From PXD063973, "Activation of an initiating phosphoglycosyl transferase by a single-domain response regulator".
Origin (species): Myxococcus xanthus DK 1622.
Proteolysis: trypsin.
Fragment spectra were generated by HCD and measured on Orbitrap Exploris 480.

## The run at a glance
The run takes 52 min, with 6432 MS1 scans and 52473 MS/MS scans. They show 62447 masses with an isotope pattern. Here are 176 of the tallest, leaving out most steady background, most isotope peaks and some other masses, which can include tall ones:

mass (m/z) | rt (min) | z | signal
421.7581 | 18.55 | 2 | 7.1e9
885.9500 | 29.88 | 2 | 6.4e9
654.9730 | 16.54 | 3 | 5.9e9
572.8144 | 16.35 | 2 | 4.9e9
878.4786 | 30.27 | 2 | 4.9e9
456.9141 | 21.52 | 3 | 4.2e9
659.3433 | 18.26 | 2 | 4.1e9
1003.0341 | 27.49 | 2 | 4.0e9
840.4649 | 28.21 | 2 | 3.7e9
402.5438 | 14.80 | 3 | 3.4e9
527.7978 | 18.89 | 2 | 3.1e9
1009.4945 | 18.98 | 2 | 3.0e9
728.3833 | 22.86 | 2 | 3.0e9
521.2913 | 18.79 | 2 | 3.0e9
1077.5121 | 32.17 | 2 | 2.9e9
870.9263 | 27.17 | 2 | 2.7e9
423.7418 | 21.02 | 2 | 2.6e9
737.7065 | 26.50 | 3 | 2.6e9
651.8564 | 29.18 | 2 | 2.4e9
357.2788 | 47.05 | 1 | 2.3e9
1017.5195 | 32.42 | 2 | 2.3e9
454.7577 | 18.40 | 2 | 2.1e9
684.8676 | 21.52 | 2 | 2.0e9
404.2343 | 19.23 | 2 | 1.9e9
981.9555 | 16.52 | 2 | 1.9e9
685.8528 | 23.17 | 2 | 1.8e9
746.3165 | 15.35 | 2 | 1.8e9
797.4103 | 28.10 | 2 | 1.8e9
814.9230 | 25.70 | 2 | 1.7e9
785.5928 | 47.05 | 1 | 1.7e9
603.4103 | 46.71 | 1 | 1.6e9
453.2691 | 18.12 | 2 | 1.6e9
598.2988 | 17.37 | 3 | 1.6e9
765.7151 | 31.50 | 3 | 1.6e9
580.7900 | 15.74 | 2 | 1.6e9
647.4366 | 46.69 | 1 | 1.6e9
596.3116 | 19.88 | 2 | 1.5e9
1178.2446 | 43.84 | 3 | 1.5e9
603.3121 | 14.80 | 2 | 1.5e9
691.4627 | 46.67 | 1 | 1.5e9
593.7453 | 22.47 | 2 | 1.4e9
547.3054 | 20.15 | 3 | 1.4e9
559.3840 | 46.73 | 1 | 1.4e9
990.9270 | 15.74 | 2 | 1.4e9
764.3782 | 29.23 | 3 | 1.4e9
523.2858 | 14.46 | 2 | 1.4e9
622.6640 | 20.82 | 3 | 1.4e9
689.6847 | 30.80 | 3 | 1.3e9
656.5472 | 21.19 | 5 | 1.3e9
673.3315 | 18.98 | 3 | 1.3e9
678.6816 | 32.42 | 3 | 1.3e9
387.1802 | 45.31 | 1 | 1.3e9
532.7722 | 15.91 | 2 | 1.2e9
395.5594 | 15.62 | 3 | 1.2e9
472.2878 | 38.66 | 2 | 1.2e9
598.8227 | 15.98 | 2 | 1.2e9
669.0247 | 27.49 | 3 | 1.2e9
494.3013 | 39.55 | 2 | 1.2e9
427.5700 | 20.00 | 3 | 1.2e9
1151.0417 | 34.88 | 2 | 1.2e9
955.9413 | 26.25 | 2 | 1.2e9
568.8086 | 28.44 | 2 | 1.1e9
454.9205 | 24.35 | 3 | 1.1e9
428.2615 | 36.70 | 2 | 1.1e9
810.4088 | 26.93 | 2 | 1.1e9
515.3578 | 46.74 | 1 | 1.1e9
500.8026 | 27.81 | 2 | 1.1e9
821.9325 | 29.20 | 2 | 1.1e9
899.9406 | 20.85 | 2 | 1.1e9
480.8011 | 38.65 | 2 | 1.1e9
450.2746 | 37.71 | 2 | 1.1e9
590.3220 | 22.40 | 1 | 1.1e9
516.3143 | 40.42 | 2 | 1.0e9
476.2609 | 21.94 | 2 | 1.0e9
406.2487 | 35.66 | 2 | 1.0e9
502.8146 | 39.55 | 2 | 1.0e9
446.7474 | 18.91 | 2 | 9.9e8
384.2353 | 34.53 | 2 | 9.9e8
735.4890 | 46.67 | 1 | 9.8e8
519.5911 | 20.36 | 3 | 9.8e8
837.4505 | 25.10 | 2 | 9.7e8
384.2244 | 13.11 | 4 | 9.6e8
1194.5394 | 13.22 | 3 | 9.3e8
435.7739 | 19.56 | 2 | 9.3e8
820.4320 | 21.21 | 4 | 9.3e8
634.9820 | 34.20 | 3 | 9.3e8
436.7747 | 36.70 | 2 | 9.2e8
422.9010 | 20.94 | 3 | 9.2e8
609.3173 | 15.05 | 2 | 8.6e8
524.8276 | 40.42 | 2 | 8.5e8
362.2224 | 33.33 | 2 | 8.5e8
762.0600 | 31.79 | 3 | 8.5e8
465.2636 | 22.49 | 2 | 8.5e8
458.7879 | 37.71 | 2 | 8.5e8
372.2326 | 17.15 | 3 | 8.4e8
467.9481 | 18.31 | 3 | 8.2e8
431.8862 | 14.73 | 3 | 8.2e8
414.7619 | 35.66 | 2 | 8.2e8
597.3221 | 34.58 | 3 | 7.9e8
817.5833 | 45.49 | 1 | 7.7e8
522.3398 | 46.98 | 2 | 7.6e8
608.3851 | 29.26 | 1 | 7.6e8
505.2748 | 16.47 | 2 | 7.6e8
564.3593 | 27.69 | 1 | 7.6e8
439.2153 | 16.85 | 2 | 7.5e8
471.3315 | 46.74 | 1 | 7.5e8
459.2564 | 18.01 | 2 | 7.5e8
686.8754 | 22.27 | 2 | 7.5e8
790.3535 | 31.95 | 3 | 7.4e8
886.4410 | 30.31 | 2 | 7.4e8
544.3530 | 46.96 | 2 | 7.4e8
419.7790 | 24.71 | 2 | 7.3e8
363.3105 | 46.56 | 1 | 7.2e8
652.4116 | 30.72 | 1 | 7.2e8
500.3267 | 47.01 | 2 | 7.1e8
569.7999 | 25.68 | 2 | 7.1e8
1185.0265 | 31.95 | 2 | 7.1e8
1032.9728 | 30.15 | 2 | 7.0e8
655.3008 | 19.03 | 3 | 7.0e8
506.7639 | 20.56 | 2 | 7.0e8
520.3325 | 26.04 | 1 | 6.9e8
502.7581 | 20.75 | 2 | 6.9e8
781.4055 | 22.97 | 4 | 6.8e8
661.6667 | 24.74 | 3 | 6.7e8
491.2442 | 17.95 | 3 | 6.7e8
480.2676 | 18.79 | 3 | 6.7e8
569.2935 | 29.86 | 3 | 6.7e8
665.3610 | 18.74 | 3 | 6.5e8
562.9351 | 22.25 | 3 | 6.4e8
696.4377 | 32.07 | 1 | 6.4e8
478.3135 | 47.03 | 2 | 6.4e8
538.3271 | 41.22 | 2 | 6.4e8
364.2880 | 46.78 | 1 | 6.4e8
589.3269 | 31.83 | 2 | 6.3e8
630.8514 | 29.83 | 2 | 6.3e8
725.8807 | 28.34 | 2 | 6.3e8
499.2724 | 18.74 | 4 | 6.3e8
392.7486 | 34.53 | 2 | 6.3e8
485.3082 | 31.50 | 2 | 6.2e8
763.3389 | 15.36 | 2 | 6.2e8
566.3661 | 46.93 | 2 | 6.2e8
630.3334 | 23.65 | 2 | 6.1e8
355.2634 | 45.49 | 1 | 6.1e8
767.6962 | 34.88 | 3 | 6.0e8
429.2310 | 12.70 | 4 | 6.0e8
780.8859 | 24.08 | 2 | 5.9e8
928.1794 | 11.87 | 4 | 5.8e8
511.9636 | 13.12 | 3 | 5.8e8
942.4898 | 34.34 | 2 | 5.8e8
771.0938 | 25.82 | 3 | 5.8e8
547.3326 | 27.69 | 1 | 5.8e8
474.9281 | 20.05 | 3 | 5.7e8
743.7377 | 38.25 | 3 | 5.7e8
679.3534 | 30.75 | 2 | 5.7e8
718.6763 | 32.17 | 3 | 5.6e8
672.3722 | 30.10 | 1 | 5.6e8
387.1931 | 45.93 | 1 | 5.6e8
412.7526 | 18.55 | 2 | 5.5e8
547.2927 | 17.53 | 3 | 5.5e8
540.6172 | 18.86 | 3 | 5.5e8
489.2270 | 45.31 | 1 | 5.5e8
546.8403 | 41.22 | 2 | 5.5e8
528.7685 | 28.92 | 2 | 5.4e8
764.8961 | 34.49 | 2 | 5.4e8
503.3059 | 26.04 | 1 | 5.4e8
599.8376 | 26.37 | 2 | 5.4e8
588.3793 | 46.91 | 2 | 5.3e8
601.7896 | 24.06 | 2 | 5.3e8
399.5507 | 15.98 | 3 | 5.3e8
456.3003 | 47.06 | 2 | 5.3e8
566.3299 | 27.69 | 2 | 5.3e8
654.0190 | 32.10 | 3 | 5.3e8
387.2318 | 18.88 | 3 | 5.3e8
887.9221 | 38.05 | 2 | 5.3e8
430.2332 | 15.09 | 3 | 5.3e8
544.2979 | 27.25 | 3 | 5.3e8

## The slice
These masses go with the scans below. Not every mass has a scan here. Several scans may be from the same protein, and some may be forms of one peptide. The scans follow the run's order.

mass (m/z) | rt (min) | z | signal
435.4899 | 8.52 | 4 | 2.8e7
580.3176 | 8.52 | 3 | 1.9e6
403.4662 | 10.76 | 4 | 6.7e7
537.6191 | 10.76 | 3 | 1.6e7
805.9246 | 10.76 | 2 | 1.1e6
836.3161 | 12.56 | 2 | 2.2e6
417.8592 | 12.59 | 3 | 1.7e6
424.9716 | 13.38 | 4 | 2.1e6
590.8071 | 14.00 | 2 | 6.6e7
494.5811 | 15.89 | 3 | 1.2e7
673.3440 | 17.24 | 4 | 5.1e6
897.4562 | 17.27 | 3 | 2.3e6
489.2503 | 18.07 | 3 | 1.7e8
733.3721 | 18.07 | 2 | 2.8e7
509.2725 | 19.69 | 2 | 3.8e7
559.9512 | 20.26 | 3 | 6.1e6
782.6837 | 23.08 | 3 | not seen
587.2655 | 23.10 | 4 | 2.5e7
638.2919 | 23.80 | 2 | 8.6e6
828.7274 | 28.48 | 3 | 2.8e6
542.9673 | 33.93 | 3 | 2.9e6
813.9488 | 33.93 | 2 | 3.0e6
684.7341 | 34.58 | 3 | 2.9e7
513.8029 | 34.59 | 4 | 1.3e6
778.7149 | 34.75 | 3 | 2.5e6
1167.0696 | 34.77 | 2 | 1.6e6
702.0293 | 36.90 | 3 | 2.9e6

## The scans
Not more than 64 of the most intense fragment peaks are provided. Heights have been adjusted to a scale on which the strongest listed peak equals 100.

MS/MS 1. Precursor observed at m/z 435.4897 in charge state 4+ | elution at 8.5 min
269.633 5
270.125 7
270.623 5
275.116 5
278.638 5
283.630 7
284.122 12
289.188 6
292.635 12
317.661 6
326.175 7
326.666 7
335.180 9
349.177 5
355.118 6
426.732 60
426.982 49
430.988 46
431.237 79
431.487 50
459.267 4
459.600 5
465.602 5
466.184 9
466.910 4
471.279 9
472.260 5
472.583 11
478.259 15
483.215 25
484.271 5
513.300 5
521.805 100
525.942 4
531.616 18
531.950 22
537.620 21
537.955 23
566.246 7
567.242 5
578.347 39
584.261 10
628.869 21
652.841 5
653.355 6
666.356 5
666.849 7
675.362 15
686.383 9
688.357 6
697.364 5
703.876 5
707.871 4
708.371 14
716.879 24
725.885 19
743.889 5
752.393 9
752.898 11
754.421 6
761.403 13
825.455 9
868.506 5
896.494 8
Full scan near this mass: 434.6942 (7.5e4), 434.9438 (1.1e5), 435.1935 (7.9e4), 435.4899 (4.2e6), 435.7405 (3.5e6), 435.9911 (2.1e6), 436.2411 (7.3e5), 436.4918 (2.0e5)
Ion assignments: 289.19 [y3], 686.38 [y8], 471.28 [y10 2+], 521.81 [y11 2+], 578.35 [y12 2+], 628.87 [y13 2+], 484.27 [y15 3+], 537.62 [y16 3+], 483.22 [b4], 584.26 [b5], 292.64 [b5 2+], 349.18 [b6 2+], 675.36 [b13 2+], 725.89 [b14 2+], 761.40 [b15 2+], 531.62 [b16 3+], 335.18 [y8-NH3 2+], 825.46 [y9-NH3], 466.18 [b4-NH3], 566.25 [b5-H2O], 283.63 [b5-H2O 2+], 284.12 [b5-NH3 2+], 666.36 [b13-H2O 2+], 666.85 [b13-NH3 2+], 716.88 [b14-H2O 2+], 752.39 [b15-H2O 2+], 430.99 [parent-H2O 4+], 431.24 [parent-NH3 4+], 355.12 [int. C[+57.0215]GH], 431.49 [parent-NH3 4+ isotope], 531.95 [b16 3+ isotope], 537.96 [y16 3+ isotope], 752.90 [b15-H2O 2+ isotope]
Proposed peptides:
* KC[+57.0215]GHTITVRPAGATAAK (prob. 99%)

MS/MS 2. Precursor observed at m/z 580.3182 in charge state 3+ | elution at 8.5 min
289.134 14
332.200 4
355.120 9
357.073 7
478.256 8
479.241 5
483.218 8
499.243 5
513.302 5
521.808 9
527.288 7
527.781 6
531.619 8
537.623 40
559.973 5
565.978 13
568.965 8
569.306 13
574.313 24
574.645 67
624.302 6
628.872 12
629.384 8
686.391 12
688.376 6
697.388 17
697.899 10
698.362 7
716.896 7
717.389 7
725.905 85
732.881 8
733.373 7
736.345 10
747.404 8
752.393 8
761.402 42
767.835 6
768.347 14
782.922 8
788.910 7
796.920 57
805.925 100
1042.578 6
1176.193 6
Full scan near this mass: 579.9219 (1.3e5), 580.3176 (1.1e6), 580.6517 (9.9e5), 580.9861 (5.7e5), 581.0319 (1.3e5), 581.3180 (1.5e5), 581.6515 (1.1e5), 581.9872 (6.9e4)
The same neutral mass as scan 1, at another charge and at about the same time. Shared peaks include scan 1's b4, b15 2+, y8, y11 2+, y13 2+ and y16 3+.
Ion assignments: 686.39 [y8], 521.81 [y11 2+], 628.87 [y13 2+], 697.39 [y14 2+], 725.91 [y15 2+], 805.93 [y16 2+], 537.62 [y16 3+], 289.13 [b2], 483.22 [b4], 527.29 [b9 2+], 761.40 [b15 2+], 796.92 [b16 2+], 716.90 [y15-H2O 2+], 717.39 [y15-NH3 2+], 752.39 [b15-H2O 2+], 574.31 [parent-H2O 3+], 574.65 [parent-NH3 3+], 355.12 [int. C[+57.0215]GH]
Proposed peptides:
* KC[+57.0215]GHTITVRPAGATAAK (prob. 99%)

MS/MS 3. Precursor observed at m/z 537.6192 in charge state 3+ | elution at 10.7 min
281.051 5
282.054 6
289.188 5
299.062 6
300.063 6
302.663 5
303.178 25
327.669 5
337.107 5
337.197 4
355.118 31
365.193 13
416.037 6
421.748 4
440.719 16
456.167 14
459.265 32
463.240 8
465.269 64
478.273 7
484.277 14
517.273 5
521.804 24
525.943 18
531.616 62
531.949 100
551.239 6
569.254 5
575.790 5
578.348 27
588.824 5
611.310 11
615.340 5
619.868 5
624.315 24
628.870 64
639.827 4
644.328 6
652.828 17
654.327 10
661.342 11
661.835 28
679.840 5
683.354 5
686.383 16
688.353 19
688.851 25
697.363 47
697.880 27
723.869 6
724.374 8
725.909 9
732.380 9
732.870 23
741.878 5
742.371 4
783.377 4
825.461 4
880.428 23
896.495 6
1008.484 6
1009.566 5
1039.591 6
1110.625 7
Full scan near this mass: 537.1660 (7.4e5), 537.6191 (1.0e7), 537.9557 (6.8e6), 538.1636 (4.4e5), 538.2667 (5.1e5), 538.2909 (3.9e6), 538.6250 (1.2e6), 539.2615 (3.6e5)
Relative to scan 1, the neutral mass is about 128.09 Da lighter. Recurring here: that scan's y3, y8, y11 2+, y12 2+, y13 2+ and y15 3+. Shifted by that mass, divided by the ion's charge: scan 1's b4 to 355.12 (b3 here), b5 to 456.17 (b4 here), b13 2+ to 611.31 (b12 2+ here), b14 2+ to 661.84 (b13 2+ here), b15 2+ to 697.36 (b14 2+ here).
Ion assignments: 289.19 [y3], 686.38 [y8], 421.75 [y9 2+], 521.80 [y11 2+], 578.35 [y12 2+], 628.87 [y13 2+], 465.27 [y14 3+], 725.91 [y15 2+], 484.28 [y15 3+], 355.12 [b3], 456.17 [b4], 569.25 [b5], 463.24 [b8 2+], 575.79 [b11 2+], 611.31 [b12 2+], 661.84 [b13 2+], 697.36 [b14 2+], 732.87 [b15 2+], 825.46 [y9-NH3], 619.87 [y13-H2O 2+], 337.11 [b3-H2O], 551.24 [b5-H2O], 652.83 [b13-H2O 2+], 688.35 [b14-H2O 2+], 688.85 [b14-NH3 2+], 723.87 [b15-H2O 2+], 724.37 [b15-NH3 2+], 531.62 [parent-H2O 3+], 531.95 [parent-NH3 3+]
Proposed peptides:
* C[+57.0215]GHTITVRPAGATAAK (prob. 99%)

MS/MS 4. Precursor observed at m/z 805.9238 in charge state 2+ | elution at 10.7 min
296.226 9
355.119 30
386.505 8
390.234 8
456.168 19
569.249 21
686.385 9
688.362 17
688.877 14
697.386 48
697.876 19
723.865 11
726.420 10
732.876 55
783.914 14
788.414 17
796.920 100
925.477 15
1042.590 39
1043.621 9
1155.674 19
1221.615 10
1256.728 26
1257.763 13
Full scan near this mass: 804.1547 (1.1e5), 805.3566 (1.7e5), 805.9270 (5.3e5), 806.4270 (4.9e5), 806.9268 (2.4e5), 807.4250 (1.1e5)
Same neutral mass as scan 3, in a different charge state and at about the same time. Recurring here: scan 3's b3, b4, b5, b15 2+ and y8.
Ion assignments: 390.23 [y4], 686.39 [y8], 1042.59 [y11], 1155.67 [y12], 1256.73 [y13], 697.39 [y14 2+], 355.12 [b3], 456.17 [b4], 569.25 [b5], 925.48 [b8], 1221.62 [b12], 732.88 [b15 2+], 688.88 [y14-NH3 2+], 688.36 [b14-H2O 2+], 723.87 [b15-H2O 2+], 796.92 [parent-H2O 2+]
Proposed peptides:
* C[+57.0215]GHTITVRPAGATAAK (prob. 90%)

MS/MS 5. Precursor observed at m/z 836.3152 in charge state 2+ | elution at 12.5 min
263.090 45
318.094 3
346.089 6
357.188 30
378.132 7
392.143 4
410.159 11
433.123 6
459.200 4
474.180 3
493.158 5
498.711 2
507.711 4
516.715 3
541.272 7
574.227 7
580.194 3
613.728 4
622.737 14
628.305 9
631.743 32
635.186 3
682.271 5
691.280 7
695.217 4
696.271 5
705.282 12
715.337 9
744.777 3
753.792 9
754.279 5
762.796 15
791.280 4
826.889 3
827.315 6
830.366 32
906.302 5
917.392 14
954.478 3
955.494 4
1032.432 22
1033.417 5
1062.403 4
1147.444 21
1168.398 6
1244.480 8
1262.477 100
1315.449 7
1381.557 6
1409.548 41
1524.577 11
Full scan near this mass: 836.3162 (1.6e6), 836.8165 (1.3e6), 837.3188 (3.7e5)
Ion assignments: 263.09 [y2], 410.16 [y3], 1315.45 [y12], 357.19 [b3], 541.27 [b5], 628.31 [b6], 715.34 [b7], 830.37 [b8], 917.39 [b9], 459.20 [b9 2+], 1032.43 [b10], 516.72 [b10 2+], 1147.44 [b11], 574.23 [b11 2+], 1262.48 [b12], 631.74 [b12 2+], 1409.55 [b13], 705.28 [b13 2+], 1524.58 [b14], 762.80 [b14 2+], 392.14 [y3-H2O], 507.71 [b10-H2O 2+], 1244.48 [b12-H2O], 622.74 [b12-H2O 2+], 696.27 [b13-H2O 2+], 753.79 [b14-H2O 2+], 754.28 [b14-NH3 2+], 1381.56 [a13], 827.32 [parent-H2O 2+], 318.09 [int. DSD], 346.09 [int. DDD], 378.13 [int. DDF], 433.12 [int. DSDD], 474.18 [int. PSSSD], 493.16 [int. DDDF]
Proposed peptides:
* AERPSSSDSDDDFDE (prob. 99%)

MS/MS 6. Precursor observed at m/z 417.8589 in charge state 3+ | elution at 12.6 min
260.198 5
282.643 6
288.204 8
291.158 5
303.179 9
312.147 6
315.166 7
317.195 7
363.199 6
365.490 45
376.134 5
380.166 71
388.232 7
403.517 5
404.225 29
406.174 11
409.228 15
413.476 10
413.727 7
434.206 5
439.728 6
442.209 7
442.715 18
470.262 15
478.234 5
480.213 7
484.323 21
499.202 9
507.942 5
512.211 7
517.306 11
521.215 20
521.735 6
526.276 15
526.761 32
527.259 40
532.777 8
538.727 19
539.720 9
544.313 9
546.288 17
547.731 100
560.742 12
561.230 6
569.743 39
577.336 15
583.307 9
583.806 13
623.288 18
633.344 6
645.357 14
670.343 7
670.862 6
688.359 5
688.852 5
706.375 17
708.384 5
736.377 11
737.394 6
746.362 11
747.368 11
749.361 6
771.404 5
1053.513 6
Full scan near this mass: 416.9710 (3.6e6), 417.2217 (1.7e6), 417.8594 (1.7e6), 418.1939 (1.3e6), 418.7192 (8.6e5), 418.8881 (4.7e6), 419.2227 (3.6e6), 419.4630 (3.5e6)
Ion assignments: 317.20 [y3], 388.23 [y4], 406.17 [y8 2+], 521.22 [y10 2+], 569.74 [y11 2+], 380.17 [y11 3+], 583.31 [b6], 512.21 [y10-H2O 2+], 560.74 [y11-H2O 2+], 561.23 [y11-NH3 2+]
Proposed peptides:
* IPTEAANEAAAR and a calcium ion in place of two protons (+37.947 Da), position not fixed by the fragments (prob. 40%)

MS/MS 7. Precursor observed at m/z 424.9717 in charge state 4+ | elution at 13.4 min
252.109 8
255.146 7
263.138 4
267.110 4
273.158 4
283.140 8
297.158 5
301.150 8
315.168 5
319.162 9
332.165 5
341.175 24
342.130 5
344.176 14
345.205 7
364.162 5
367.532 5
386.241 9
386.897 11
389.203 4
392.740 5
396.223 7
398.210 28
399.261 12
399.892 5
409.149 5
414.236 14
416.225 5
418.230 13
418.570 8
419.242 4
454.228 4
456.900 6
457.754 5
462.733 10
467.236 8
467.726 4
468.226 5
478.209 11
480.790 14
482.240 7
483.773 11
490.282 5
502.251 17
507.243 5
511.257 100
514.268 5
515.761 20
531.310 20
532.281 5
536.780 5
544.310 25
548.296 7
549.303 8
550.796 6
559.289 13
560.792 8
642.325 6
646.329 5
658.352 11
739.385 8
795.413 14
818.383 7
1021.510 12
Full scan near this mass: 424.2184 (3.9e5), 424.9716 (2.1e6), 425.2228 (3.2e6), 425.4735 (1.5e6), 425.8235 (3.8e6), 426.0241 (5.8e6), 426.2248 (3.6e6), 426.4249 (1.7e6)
Ion assignments: 319.16 [y3], 544.31 [y5], 658.35 [y6], 795.41 [y7], 398.21 [y7 2+], 462.73 [y8 2+], 1021.51 [y9], 511.26 [y9 2+], 341.18 [y9 3+], 560.79 [y10 2+], 642.33 [y11 2+], 315.17 [b4], 414.24 [b5], 301.15 [y3-H2O], 389.20 [y7-H2O 2+], 502.25 [y9-H2O 2+], 297.16 [b4-H2O], 396.22 [b5-H2O], 559.29 [b6-H2O], 386.24 [a5], 252.11 [int. HN], 263.14 [int. VY], 267.11 [int. EH], 364.16 [int. PEH], 478.21 [int. PEHN]
Proposed peptides:
* LGGSVYVPEHNPKDGK (prob. 99%)

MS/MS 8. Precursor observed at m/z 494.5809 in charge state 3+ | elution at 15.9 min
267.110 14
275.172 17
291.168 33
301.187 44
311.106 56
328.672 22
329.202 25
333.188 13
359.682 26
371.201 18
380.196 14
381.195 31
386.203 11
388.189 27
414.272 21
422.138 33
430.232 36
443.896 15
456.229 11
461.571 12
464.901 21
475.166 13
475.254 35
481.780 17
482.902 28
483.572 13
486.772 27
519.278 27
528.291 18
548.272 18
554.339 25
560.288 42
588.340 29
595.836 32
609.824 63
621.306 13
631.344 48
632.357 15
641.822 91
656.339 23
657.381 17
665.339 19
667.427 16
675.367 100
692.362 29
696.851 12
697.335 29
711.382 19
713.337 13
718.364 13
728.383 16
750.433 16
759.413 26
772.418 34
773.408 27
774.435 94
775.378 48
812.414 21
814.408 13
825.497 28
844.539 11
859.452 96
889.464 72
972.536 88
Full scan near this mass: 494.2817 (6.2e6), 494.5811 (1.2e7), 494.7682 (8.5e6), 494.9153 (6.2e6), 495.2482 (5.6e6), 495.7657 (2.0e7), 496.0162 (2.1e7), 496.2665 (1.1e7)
Ion assignments: 301.19 [y3], 414.27 [y4], 329.20 [y6 2+], 772.42 [y7], 859.45 [y8], 430.23 [y8 2+], 972.54 [y9], 486.77 [y9 2+], 560.29 [y10 2+], 641.82 [y11 2+], 528.29 [y10-CH4SO 2+], 609.82 [y11-CH4SO 2+], 696.85 [y12-H2O 2+], 697.34 [y12-NH3 2+]
Proposed peptides:
* AQYM[+15.9949]ISDDKIGPK (prob. 99%)

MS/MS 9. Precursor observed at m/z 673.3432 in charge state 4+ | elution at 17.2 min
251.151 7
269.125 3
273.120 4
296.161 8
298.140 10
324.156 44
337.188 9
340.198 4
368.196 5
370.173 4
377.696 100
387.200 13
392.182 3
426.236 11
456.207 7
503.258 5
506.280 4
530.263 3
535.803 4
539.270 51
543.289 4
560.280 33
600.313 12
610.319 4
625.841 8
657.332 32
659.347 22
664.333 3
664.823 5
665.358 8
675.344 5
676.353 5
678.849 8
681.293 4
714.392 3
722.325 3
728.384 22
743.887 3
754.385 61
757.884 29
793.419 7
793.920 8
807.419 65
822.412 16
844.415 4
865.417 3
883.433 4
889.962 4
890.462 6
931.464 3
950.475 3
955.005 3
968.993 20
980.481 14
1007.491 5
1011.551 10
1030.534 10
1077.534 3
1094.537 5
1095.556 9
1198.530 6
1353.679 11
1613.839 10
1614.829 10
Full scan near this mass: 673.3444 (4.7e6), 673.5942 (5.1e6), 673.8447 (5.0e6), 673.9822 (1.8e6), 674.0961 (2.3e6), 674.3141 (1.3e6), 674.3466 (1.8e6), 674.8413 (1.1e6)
Ion assignments: 387.20 [y3], 543.29 [y5], 600.31 [y6], 657.33 [y7], 754.39 [y8], 377.70 [y8 2+], 883.43 [y9], 980.48 [y10], 1077.53 [y11], 539.27 [y11 2+], 456.21 [b5], 676.35 [b14 2+], 757.88 [b15 2+], 1613.84 [b16], 807.42 [b16 2+], 968.99 [b19 2+], 273.12 [y2-NH3], 370.17 [y3-NH3], 865.42 [y9-H2O], 530.26 [y11-H2O 2+], 664.33 [b7-NH3], 1094.54 [b23-NH3 2+], 269.13 [int. PGGG], 298.14 [int. APE], 324.16 [int. PPE], 368.20 [int. PGGGV], 426.24 [int. PEAK], 610.32 [int. PEAKPS], 1614.83 [b16 isotope]
Proposed peptides:
* SAPEAKPSSARPTAYVPPEPGGGVPDR (prob. 90%)

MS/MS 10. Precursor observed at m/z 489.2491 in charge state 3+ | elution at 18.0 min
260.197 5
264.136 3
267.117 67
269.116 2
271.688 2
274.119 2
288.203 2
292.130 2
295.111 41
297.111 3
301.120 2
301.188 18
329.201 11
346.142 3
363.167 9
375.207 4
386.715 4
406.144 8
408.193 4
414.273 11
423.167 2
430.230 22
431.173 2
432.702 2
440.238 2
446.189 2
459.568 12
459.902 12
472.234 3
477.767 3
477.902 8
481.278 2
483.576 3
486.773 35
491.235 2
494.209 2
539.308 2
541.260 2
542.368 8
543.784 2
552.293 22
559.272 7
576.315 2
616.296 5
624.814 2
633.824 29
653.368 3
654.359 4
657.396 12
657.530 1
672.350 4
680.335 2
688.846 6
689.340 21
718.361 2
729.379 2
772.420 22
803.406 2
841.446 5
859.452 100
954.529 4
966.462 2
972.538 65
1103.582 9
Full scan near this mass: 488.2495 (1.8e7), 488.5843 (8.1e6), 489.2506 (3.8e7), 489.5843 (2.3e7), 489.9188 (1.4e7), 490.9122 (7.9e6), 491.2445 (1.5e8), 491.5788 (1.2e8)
Compared with scan 8, the neutral mass is about 16.00 Da lighter. The peaks in common include that scan's y3, y4, y6 2+, y7, y8, y8 2+, y9 and y9 2+. Moved by the same mass, divided by the ion's charge: scan 8's y10 2+ to 552.29, y11 2+ to 633.82.
Ion assignments: 301.19 [y3], 414.27 [y4], 542.37 [y5], 271.69 [y5 2+], 657.40 [y6], 329.20 [y6 2+], 772.42 [y7], 386.72 [y7 2+], 859.45 [y8], 430.23 [y8 2+], 972.54 [y9], 486.77 [y9 2+], 1103.58 [y10], 552.29 [y10 2+], 633.82 [y11 2+], 363.17 [b3], 494.21 [b4], 841.45 [y8-H2O], 954.53 [y9-H2O], 477.77 [y9-H2O 2+], 543.78 [y10-NH3 2+], 624.81 [y11-H2O 2+], 688.85 [y12-H2O 2+], 689.34 [y12-NH3 2+], 346.14 [b3-NH3], 483.58 [parent-NH3 3+], 264.14 [int. QY-CO], 267.12 [int. YM-CO], 292.13 [int. QY], 295.11 [int. YM], 408.19 [int. YMI], 423.17 [int. QYM], 446.19 [int. SDDK]
Proposed peptides:
* AQYMISDDKIGPK (prob. 99%)

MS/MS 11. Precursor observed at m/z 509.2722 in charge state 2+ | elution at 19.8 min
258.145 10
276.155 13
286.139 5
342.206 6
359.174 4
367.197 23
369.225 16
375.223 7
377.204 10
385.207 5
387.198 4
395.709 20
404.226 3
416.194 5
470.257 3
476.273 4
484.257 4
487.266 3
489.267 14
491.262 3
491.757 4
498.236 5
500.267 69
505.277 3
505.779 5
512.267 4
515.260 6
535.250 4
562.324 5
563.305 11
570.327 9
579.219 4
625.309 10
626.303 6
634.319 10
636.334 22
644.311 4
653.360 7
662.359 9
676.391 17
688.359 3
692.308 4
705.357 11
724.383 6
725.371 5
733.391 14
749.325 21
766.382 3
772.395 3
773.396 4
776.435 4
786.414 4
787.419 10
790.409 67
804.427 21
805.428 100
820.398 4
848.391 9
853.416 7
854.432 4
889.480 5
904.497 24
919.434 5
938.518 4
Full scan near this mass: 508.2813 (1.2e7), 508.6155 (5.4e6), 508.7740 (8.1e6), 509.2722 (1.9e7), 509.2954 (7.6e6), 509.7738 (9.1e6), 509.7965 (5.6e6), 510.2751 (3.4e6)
Ion assignments: 276.16 [y2], 375.22 [y3], 489.27 [y4], 636.33 [y5], 733.39 [y6], 367.20 [y6 2+], 790.41 [y7], 395.71 [y7 2+], 889.48 [y8], 258.15 [y2-H2O], 772.40 [y7-H2O], 387.20 [y7-NH3 2+], 625.31 [b6-H2O], 724.38 [b7-H2O], 853.42 [b8-H2O], 500.27 [parent-H2O 2+], 359.17 [int. PFN], 416.19 [int. GPFN]
Proposed peptides:
* QVGPFNVEK (prob. 99%)

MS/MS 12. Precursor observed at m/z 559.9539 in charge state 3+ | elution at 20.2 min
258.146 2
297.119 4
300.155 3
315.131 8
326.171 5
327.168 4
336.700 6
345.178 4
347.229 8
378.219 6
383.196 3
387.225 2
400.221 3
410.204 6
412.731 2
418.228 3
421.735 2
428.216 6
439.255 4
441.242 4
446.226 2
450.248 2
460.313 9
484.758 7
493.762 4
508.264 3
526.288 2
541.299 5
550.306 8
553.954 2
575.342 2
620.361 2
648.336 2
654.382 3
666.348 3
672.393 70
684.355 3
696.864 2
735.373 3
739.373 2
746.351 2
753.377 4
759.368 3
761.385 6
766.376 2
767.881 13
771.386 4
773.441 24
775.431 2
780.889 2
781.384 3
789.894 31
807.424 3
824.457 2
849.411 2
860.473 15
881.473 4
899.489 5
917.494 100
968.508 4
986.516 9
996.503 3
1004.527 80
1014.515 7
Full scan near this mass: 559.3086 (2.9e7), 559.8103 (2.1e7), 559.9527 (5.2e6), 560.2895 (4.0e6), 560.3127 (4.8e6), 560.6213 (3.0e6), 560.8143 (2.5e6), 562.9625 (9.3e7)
Ion assignments: none
Proposed peptides: no peptide assigned
Several fragments fit a peptide of similar m/z: LSGSTPDLLSK, charge 2, m/z 559.31; its peaks: 258.15 [b3], 345.18 [b4], 347.23 [y3], 446.23 [b5], 460.31 [y4], 575.34 [y5], 672.39 [y6], 771.39 [b8], 773.44 [y7], 860.47 [y8], 917.49 [y9], 1004.53 [y10]

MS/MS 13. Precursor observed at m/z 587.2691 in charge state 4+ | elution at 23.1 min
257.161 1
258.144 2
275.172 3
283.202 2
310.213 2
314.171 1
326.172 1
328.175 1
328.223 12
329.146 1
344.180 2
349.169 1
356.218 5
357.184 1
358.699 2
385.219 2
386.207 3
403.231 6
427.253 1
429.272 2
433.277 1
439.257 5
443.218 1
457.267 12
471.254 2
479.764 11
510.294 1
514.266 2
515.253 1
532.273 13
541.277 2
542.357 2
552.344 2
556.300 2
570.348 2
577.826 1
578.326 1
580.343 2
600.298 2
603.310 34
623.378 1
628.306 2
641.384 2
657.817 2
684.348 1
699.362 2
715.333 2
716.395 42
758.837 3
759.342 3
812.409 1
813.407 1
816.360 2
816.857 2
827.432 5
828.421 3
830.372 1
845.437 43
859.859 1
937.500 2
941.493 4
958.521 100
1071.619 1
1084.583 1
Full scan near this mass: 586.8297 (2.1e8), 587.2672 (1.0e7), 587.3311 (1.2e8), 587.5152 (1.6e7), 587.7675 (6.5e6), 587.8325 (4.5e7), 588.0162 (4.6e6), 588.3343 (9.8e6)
Against scan 5, the neutral mass is about 674.43 Da heavier. Recurring here: scan 5's b3, b5, b6, b7 and b8. Moved by the same mass: scan 5's y2 to 937.50 (y8 here), y3 to 1084.58 (y9 here).
Ion assignments: 433.28 [y4], 580.34 [y5], 937.50 [y8], 1084.58 [y9], 600.30 [y10 2+], 657.82 [y11 2+], 758.84 [y13 2+], 816.36 [y14 2+], 859.86 [y15 2+], 357.18 [b3], 541.28 [b5], 628.31 [b6], 715.33 [b7], 830.37 [b8], 403.23 [y7-NH3 2+], 349.17 [b7-H2O 2+], 759.34 [y13 2+ isotope], 816.86 [y14 2+ isotope]
Proposed peptides:
* AERPSSSDSDDDFDELFGTKK (prob. 90%)
Likely also present: TILELAEQQK, charge 2, m/z 586.83; its peaks: 275.17 [y2], 328.22 [b3], 457.27 [b4], 532.27 [y4], 570.35 [b5], 603.31 [y5], 641.38 [b6], 716.40 [y6], 845.44 [y7], 958.52 [y8]

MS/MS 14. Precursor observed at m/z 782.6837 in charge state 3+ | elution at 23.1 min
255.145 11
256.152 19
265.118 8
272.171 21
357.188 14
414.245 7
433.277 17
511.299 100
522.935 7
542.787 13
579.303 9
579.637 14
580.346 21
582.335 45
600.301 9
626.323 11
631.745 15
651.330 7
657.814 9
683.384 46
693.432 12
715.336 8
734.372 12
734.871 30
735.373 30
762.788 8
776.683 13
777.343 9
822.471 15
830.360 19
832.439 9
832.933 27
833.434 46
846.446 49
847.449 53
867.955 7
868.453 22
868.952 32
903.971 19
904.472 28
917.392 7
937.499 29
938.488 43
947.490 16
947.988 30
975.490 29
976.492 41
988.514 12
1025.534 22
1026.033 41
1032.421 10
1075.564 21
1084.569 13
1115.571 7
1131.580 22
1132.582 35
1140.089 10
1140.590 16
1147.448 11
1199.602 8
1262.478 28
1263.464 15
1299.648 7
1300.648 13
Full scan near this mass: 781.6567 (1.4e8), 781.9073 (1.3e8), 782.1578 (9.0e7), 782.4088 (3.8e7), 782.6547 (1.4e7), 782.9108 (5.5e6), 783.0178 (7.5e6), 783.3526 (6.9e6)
The same neutral mass as scan 13, at another charge and at about the same time. The peaks in common include scan 13's b7, b8, y4, y5, y8, y9, y10 2+ and y11 2+.
Ion assignments: 433.28 [y4], 580.35 [y5], 693.43 [y6], 822.47 [y7], 937.50 [y8], 1084.57 [y9], 542.79 [y9 2+], 1199.60 [y10], 600.30 [y10 2+], 657.81 [y11 2+], 357.19 [b3], 715.34 [b7], 830.36 [b8], 917.39 [b9], 1032.42 [b10], 1147.45 [b11], 1262.48 [b12], 631.75 [b12 2+], 762.79 [b14 2+], 776.68 [parent-H2O 3+]
Proposed peptides:
* AERPSSSDSDDDFDELFGTKK (prob. 99%)
Likely also present: GQGPETTIVHHAAPAPVAASVGVEYTAPAAPR, charge 4, m/z 781.40; its peaks: 272.17 [y2], 414.25 [y4], 511.30 [y5], 582.34 [y6], 683.38 [y7], 846.45 [y8], 975.49 [y9], 1131.58 [y11], 1299.65 [b13]

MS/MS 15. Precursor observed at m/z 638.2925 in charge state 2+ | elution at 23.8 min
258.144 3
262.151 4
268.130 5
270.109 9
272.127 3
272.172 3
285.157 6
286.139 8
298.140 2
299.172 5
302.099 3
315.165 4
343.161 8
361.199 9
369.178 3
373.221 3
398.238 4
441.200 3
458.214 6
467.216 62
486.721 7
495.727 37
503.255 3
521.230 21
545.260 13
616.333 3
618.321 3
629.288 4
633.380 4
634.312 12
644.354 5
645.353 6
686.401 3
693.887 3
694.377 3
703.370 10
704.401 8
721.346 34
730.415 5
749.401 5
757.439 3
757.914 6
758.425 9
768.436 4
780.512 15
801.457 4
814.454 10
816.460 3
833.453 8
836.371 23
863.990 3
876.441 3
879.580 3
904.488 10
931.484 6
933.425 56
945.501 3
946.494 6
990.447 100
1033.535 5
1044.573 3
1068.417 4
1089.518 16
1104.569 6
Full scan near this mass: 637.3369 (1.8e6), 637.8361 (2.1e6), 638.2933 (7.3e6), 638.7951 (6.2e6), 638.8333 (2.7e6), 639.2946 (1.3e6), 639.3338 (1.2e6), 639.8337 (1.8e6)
Ion assignments: 361.20 [y2], 521.23 [y3], 634.31 [y4], 721.35 [y5], 836.37 [y6], 933.43 [y7], 467.22 [y7 2+], 990.45 [y8], 495.73 [y8 2+], 1089.52 [y9], 545.26 [y9 2+], 286.14 [b3], 343.16 [b4], 458.21 [y7-H2O 2+], 486.72 [y8-H2O 2+], 268.13 [b3-H2O], 258.14 [a3], 315.17 [a4], 629.29 [parent-H2O 2+], 270.11 [int. GPD], 369.18 [int. VGPD]
Proposed peptides:
* GEVGPDSLC[+57.0215]WR (prob. 99%)

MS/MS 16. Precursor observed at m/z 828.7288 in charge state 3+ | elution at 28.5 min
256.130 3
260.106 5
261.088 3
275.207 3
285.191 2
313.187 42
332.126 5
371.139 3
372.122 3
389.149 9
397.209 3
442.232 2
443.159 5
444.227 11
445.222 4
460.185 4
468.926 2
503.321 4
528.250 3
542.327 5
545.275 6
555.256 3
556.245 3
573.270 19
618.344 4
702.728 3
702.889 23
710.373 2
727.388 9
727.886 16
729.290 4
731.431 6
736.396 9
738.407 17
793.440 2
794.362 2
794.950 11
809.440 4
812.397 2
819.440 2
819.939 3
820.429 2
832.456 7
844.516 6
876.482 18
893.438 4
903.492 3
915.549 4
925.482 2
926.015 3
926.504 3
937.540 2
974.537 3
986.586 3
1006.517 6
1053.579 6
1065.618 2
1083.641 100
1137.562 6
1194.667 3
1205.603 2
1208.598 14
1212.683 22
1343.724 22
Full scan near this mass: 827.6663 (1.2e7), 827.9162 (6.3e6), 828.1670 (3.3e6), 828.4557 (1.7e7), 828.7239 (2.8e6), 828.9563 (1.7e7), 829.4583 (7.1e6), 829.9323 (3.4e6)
Ion assignments: 832.46 [y7], 903.49 [y8], 974.54 [y9], 1205.60 [y11], 727.89 [y14-H2O 2+]
Proposed peptides:
* TQEDPASPADPAVC[+57.0215]AAAPFEVNVK (prob. 60%)
Likely also present: VLEAEHDVLMAPGTVYIAPSGSHLLVRPEGR, charge 4, m/z 829.19; its peaks: 893.44 [b8], 1006.52 [b9], 1137.56 [b10], 1208.60 [b11]

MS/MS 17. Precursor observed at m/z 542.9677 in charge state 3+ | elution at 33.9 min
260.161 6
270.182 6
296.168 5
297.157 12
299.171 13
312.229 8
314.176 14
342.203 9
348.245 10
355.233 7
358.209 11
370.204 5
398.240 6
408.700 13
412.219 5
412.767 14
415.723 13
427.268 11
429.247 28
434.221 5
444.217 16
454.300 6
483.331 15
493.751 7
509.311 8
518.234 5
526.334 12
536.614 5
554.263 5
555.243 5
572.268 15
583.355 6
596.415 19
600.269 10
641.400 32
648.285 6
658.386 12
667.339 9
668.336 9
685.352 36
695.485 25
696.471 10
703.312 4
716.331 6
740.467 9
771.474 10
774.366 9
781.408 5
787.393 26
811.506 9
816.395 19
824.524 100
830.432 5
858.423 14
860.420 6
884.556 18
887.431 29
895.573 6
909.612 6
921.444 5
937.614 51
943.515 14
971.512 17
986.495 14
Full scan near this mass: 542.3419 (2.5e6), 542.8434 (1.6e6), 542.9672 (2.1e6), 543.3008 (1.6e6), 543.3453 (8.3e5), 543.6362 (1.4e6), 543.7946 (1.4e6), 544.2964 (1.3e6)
Ion assignments: 358.21 [y3], 429.25 [y4], 641.40 [y6], 740.47 [y7], 811.51 [y8], 572.27 [b5], 685.35 [b6], 816.40 [b7], 887.43 [b8], 986.50 [b9], 412.22 [y4-NH3], 554.26 [b5-H2O], 555.24 [b5-NH3], 667.34 [b6-H2O], 270.18 [int. AVV], 299.17 [int. LAN], 312.23 [int. VVL], 398.24 [int. VLAN], 427.27 [int. LANK]
Proposed peptides:
* LQQSDIMAVVLANKP (prob. 99%)

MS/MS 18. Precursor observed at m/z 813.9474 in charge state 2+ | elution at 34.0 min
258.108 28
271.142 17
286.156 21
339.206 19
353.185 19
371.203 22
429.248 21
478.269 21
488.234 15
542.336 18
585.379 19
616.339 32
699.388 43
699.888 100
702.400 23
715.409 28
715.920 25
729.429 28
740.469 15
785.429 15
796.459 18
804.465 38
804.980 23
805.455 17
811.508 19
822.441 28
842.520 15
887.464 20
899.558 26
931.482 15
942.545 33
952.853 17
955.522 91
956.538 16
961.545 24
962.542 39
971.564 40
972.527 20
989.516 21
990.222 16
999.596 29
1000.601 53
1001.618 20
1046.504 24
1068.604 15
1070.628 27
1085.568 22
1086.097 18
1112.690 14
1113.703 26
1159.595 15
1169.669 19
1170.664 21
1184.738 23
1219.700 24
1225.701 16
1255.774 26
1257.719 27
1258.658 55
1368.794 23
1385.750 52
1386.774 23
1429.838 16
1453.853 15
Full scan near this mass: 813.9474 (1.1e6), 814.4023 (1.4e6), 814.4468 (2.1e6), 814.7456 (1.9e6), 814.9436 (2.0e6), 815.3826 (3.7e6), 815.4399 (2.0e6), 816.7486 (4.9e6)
Same neutral mass as scan 17, in a different charge state and at about the same time. Shared peaks include that scan's y4, y7 and y8.
Ion assignments: 429.25 [y4], 542.34 [y5], 740.47 [y7], 811.51 [y8], 942.55 [y9], 1170.66 [y11], 1385.75 [y13], 1085.57 [b10], 353.19 [b3-NH3]
Proposed peptides:
* LQQSDIMAVVLANKP (prob. 90%)

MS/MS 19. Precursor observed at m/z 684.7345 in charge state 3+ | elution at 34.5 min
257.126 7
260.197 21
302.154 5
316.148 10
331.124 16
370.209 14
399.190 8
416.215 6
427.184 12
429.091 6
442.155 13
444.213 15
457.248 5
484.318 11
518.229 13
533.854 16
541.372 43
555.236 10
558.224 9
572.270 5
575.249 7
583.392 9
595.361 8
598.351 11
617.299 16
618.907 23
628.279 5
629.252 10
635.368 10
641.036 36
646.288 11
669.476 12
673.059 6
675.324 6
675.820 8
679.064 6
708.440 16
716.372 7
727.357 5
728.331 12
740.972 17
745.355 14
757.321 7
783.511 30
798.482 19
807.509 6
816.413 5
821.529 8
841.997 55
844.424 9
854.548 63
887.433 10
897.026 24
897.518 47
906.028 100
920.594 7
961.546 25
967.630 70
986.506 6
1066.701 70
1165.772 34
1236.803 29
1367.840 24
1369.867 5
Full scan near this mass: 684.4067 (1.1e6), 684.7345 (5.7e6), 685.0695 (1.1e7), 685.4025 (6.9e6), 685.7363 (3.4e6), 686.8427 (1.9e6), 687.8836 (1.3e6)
Against scan 17, the neutral mass is about 425.30 Da heavier. The peaks in common include scan 17's b5, b8 and b9. Moved by the same mass: scan 17's y3 to 783.51 (y7 here), y4 to 854.55 (y8 here), y6 to 1066.70 (y10 here), y7 to 1165.77 (y11 here), y8 to 1236.80 (y12 here).
Ion assignments: 260.20 [y2], 541.37 [y5], 669.48 [y6], 783.51 [y7], 854.55 [y8], 967.63 [y9], 484.32 [y9 2+], 1066.70 [y10], 533.85 [y10 2+], 1165.77 [y11], 583.39 [y11 2+], 1236.80 [y12], 618.91 [y12 2+], 1367.84 [y13], 740.97 [y14 2+], 798.48 [y15 2+], 842.00 [y16 2+], 906.03 [y17 2+], 370.21 [b3], 457.25 [b4], 572.27 [b5], 887.43 [b8], 986.51 [b9], 897.03 [y17-H2O 2+], 897.52 [y17-NH3 2+], 961.55 [y18-NH3 2+], 555.24 [b5-NH3], 679.06 [parent-NH3 3+], 257.13 [int. QQ], 302.15 [int. MAV], 316.15 [int. SDI], 331.12 [int. QSD], 444.21 [int. QSDI]
Proposed peptides:
* LQQSDIMAVVLANKPAIIK (prob. 99%)

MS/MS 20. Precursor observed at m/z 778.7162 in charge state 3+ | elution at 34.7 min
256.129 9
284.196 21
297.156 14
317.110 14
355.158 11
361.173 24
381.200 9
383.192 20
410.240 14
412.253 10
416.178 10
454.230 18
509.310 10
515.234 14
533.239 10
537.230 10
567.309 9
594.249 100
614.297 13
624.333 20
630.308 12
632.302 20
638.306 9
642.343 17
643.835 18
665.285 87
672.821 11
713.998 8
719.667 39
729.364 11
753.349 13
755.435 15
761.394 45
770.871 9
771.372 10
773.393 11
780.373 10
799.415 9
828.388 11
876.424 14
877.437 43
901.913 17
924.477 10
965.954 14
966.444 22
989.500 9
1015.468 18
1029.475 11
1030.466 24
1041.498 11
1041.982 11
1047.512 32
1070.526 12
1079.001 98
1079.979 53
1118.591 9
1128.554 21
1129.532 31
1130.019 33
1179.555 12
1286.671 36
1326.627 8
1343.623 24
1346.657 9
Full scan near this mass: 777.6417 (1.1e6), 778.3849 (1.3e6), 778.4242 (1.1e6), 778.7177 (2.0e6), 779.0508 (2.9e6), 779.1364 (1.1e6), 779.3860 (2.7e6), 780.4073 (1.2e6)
Ion assignments: 537.23 [y4], 594.25 [y5], 665.29 [y6], 877.44 [y8], 1118.59 [y11], 1286.67 [y13], 643.84 [y13 2+], 533.24 [b5], 632.30 [b6], 1343.62 [b14], 614.30 [b6-H2O], 1029.48 [b10-H2O], 284.20 [int. VLA], 297.16 [int. PAAG], 317.11 [int. SND], 383.19 [int. DVPA], 410.24 [int. PAAGL], 416.18 [int. VSND], 509.31 [int. PAAGLV]
Proposed peptides:
* GTC[+57.0215]TLVSNDVPAAGLVLAGC[+57.0215]AMR selected as M+1 (prob. 85%)

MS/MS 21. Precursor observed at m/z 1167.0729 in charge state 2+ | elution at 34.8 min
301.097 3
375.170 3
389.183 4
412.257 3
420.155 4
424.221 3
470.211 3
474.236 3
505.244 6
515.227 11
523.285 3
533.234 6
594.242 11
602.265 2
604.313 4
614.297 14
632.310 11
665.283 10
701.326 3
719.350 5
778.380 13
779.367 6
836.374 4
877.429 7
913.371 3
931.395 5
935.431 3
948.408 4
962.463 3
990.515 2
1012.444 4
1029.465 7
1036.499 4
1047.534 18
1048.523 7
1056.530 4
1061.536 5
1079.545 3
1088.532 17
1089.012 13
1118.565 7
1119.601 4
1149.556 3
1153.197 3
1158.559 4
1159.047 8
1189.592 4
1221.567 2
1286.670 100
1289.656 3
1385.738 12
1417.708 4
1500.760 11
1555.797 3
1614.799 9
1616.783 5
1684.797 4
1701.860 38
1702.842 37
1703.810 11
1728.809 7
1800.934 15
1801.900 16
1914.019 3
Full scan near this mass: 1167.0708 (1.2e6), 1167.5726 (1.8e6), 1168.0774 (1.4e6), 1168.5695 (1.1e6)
Ion assignments: 594.24 [y5], 665.28 [y6], 778.38 [y7], 877.43 [y8], 990.52 [y9], 1047.53 [y10], 1118.57 [y11], 1286.67 [y13], 1385.74 [y14], 1500.76 [y15], 1614.80 [y16], 1701.86 [y17], 1800.93 [y18], 1914.02 [y19], 420.16 [b4], 533.23 [b5], 632.31 [b6], 719.35 [b7], 948.41 [b9], 1555.80 [b16], 1684.80 [y17-NH3], 1079.55 [y21-NH3 2+], 301.10 [b3-H2O], 515.23 [b5-H2O], 614.30 [b6-H2O], 701.33 [b7-H2O], 931.40 [b9-NH3], 1029.47 [b10-H2O], 505.24 [a5], 604.31 [a6], 1158.56 [parent-NH3 2+], 375.17 [int. C[+57.0215]TL], 474.24 [int. C[+57.0215]TLV]
Proposed peptides:
* GTC[+57.0215]TLVSNDVPAAGLVLAGC[+57.0215]AMR (prob. 99%)

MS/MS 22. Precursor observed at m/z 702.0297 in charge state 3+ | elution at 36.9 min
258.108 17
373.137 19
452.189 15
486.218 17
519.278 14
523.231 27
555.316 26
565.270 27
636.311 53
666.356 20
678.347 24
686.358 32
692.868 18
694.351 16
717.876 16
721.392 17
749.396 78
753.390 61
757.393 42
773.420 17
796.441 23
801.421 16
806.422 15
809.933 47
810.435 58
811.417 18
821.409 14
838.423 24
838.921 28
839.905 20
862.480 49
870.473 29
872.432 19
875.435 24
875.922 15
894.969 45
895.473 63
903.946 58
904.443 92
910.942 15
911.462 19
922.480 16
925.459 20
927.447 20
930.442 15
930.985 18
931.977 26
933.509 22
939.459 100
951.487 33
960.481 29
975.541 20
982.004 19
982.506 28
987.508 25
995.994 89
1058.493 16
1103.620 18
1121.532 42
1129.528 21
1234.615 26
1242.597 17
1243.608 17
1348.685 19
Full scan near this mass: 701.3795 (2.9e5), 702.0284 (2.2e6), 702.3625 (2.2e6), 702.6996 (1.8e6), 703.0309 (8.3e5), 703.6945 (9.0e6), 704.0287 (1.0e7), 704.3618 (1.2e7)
Ion assignments: none
Proposed peptides: unassigned

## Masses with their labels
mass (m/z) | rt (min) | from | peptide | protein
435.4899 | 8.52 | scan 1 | KC[+57.0215]GHTITVRPAGATAAK | agmX
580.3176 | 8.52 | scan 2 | KC[+57.0215]GHTITVRPAGATAAK | agmX
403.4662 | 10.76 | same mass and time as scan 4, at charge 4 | C[+57.0215]GHTITVRPAGATAAK | agmX
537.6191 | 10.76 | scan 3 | C[+57.0215]GHTITVRPAGATAAK | agmX
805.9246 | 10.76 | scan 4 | C[+57.0215]GHTITVRPAGATAAK | agmX
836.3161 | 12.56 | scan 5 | AERPSSSDSDDDFDE | agmX
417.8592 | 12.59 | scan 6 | IPTEAANEAAAR with a calcium ion in place of two protons (+37.947 Da) (unlocalised) (only a guess) | agmX, if the peptide is right
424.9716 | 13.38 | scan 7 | LGGSVYVPEHNPKDGK | Lipoprotein (Q1CVW4)
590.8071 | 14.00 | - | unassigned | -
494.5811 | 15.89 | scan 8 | AQYM[+15.9949]ISDDKIGPK | agmX
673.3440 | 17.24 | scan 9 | SAPEAKPSSARPTAYVPPEPGGGVPDR | agmX
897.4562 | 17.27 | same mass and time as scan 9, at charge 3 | SAPEAKPSSARPTAYVPPEPGGGVPDR | agmX
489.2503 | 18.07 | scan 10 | AQYMISDDKIGPK | agmX
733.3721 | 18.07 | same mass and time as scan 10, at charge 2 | AQYMISDDKIGPK | agmX
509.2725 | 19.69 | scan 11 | QVGPFNVEK | agmX
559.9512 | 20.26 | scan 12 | unassigned | -
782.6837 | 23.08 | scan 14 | AERPSSSDSDDDFDELFGTKK | agmX
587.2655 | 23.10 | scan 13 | AERPSSSDSDDDFDELFGTKK | agmX
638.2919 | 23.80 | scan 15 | GEVGPDSLC[+57.0215]WR | agmX
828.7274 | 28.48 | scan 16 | TQEDPASPADPAVC[+57.0215]AAAPFEVNVK (uncertain) | Lipoprotein (Q1CVW4), if the peptide is right
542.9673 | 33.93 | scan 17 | LQQSDIMAVVLANKP | agmX
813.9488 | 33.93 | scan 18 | LQQSDIMAVVLANKP | agmX
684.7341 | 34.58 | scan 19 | LQQSDIMAVVLANKPAIIK | agmX
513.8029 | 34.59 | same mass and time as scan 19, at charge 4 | LQQSDIMAVVLANKPAIIK | agmX
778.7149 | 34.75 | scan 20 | GTC[+57.0215]TLVSNDVPAAGLVLAGC[+57.0215]AMR selected as M+1 | Lipoprotein (Q1CVW4)
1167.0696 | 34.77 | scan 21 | GTC[+57.0215]TLVSNDVPAAGLVLAGC[+57.0215]AMR | Lipoprotein (Q1CVW4)
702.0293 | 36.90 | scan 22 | unassigned | -

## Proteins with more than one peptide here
- Scans 1, 2, 3, 4, 5, 8, 9, 10, 11, 13, 14, 15, 17, 18 and 19: 10 peptides of Adventurous gliding motility protein AgmX (agmX, Q1D2V2). These scans cover residues 10-22, 30-46, 160-168, 176-186 and 536-602 of its 674 residues. Scan 6 may belong here too.
- Scans 7, 20 and 21: 2 peptides of Lipoprotein (MXAN_7351, Q1CVW4). These scans cover residues 56-71 and 117-139 of its 202 residues. Scan 16 may belong here too.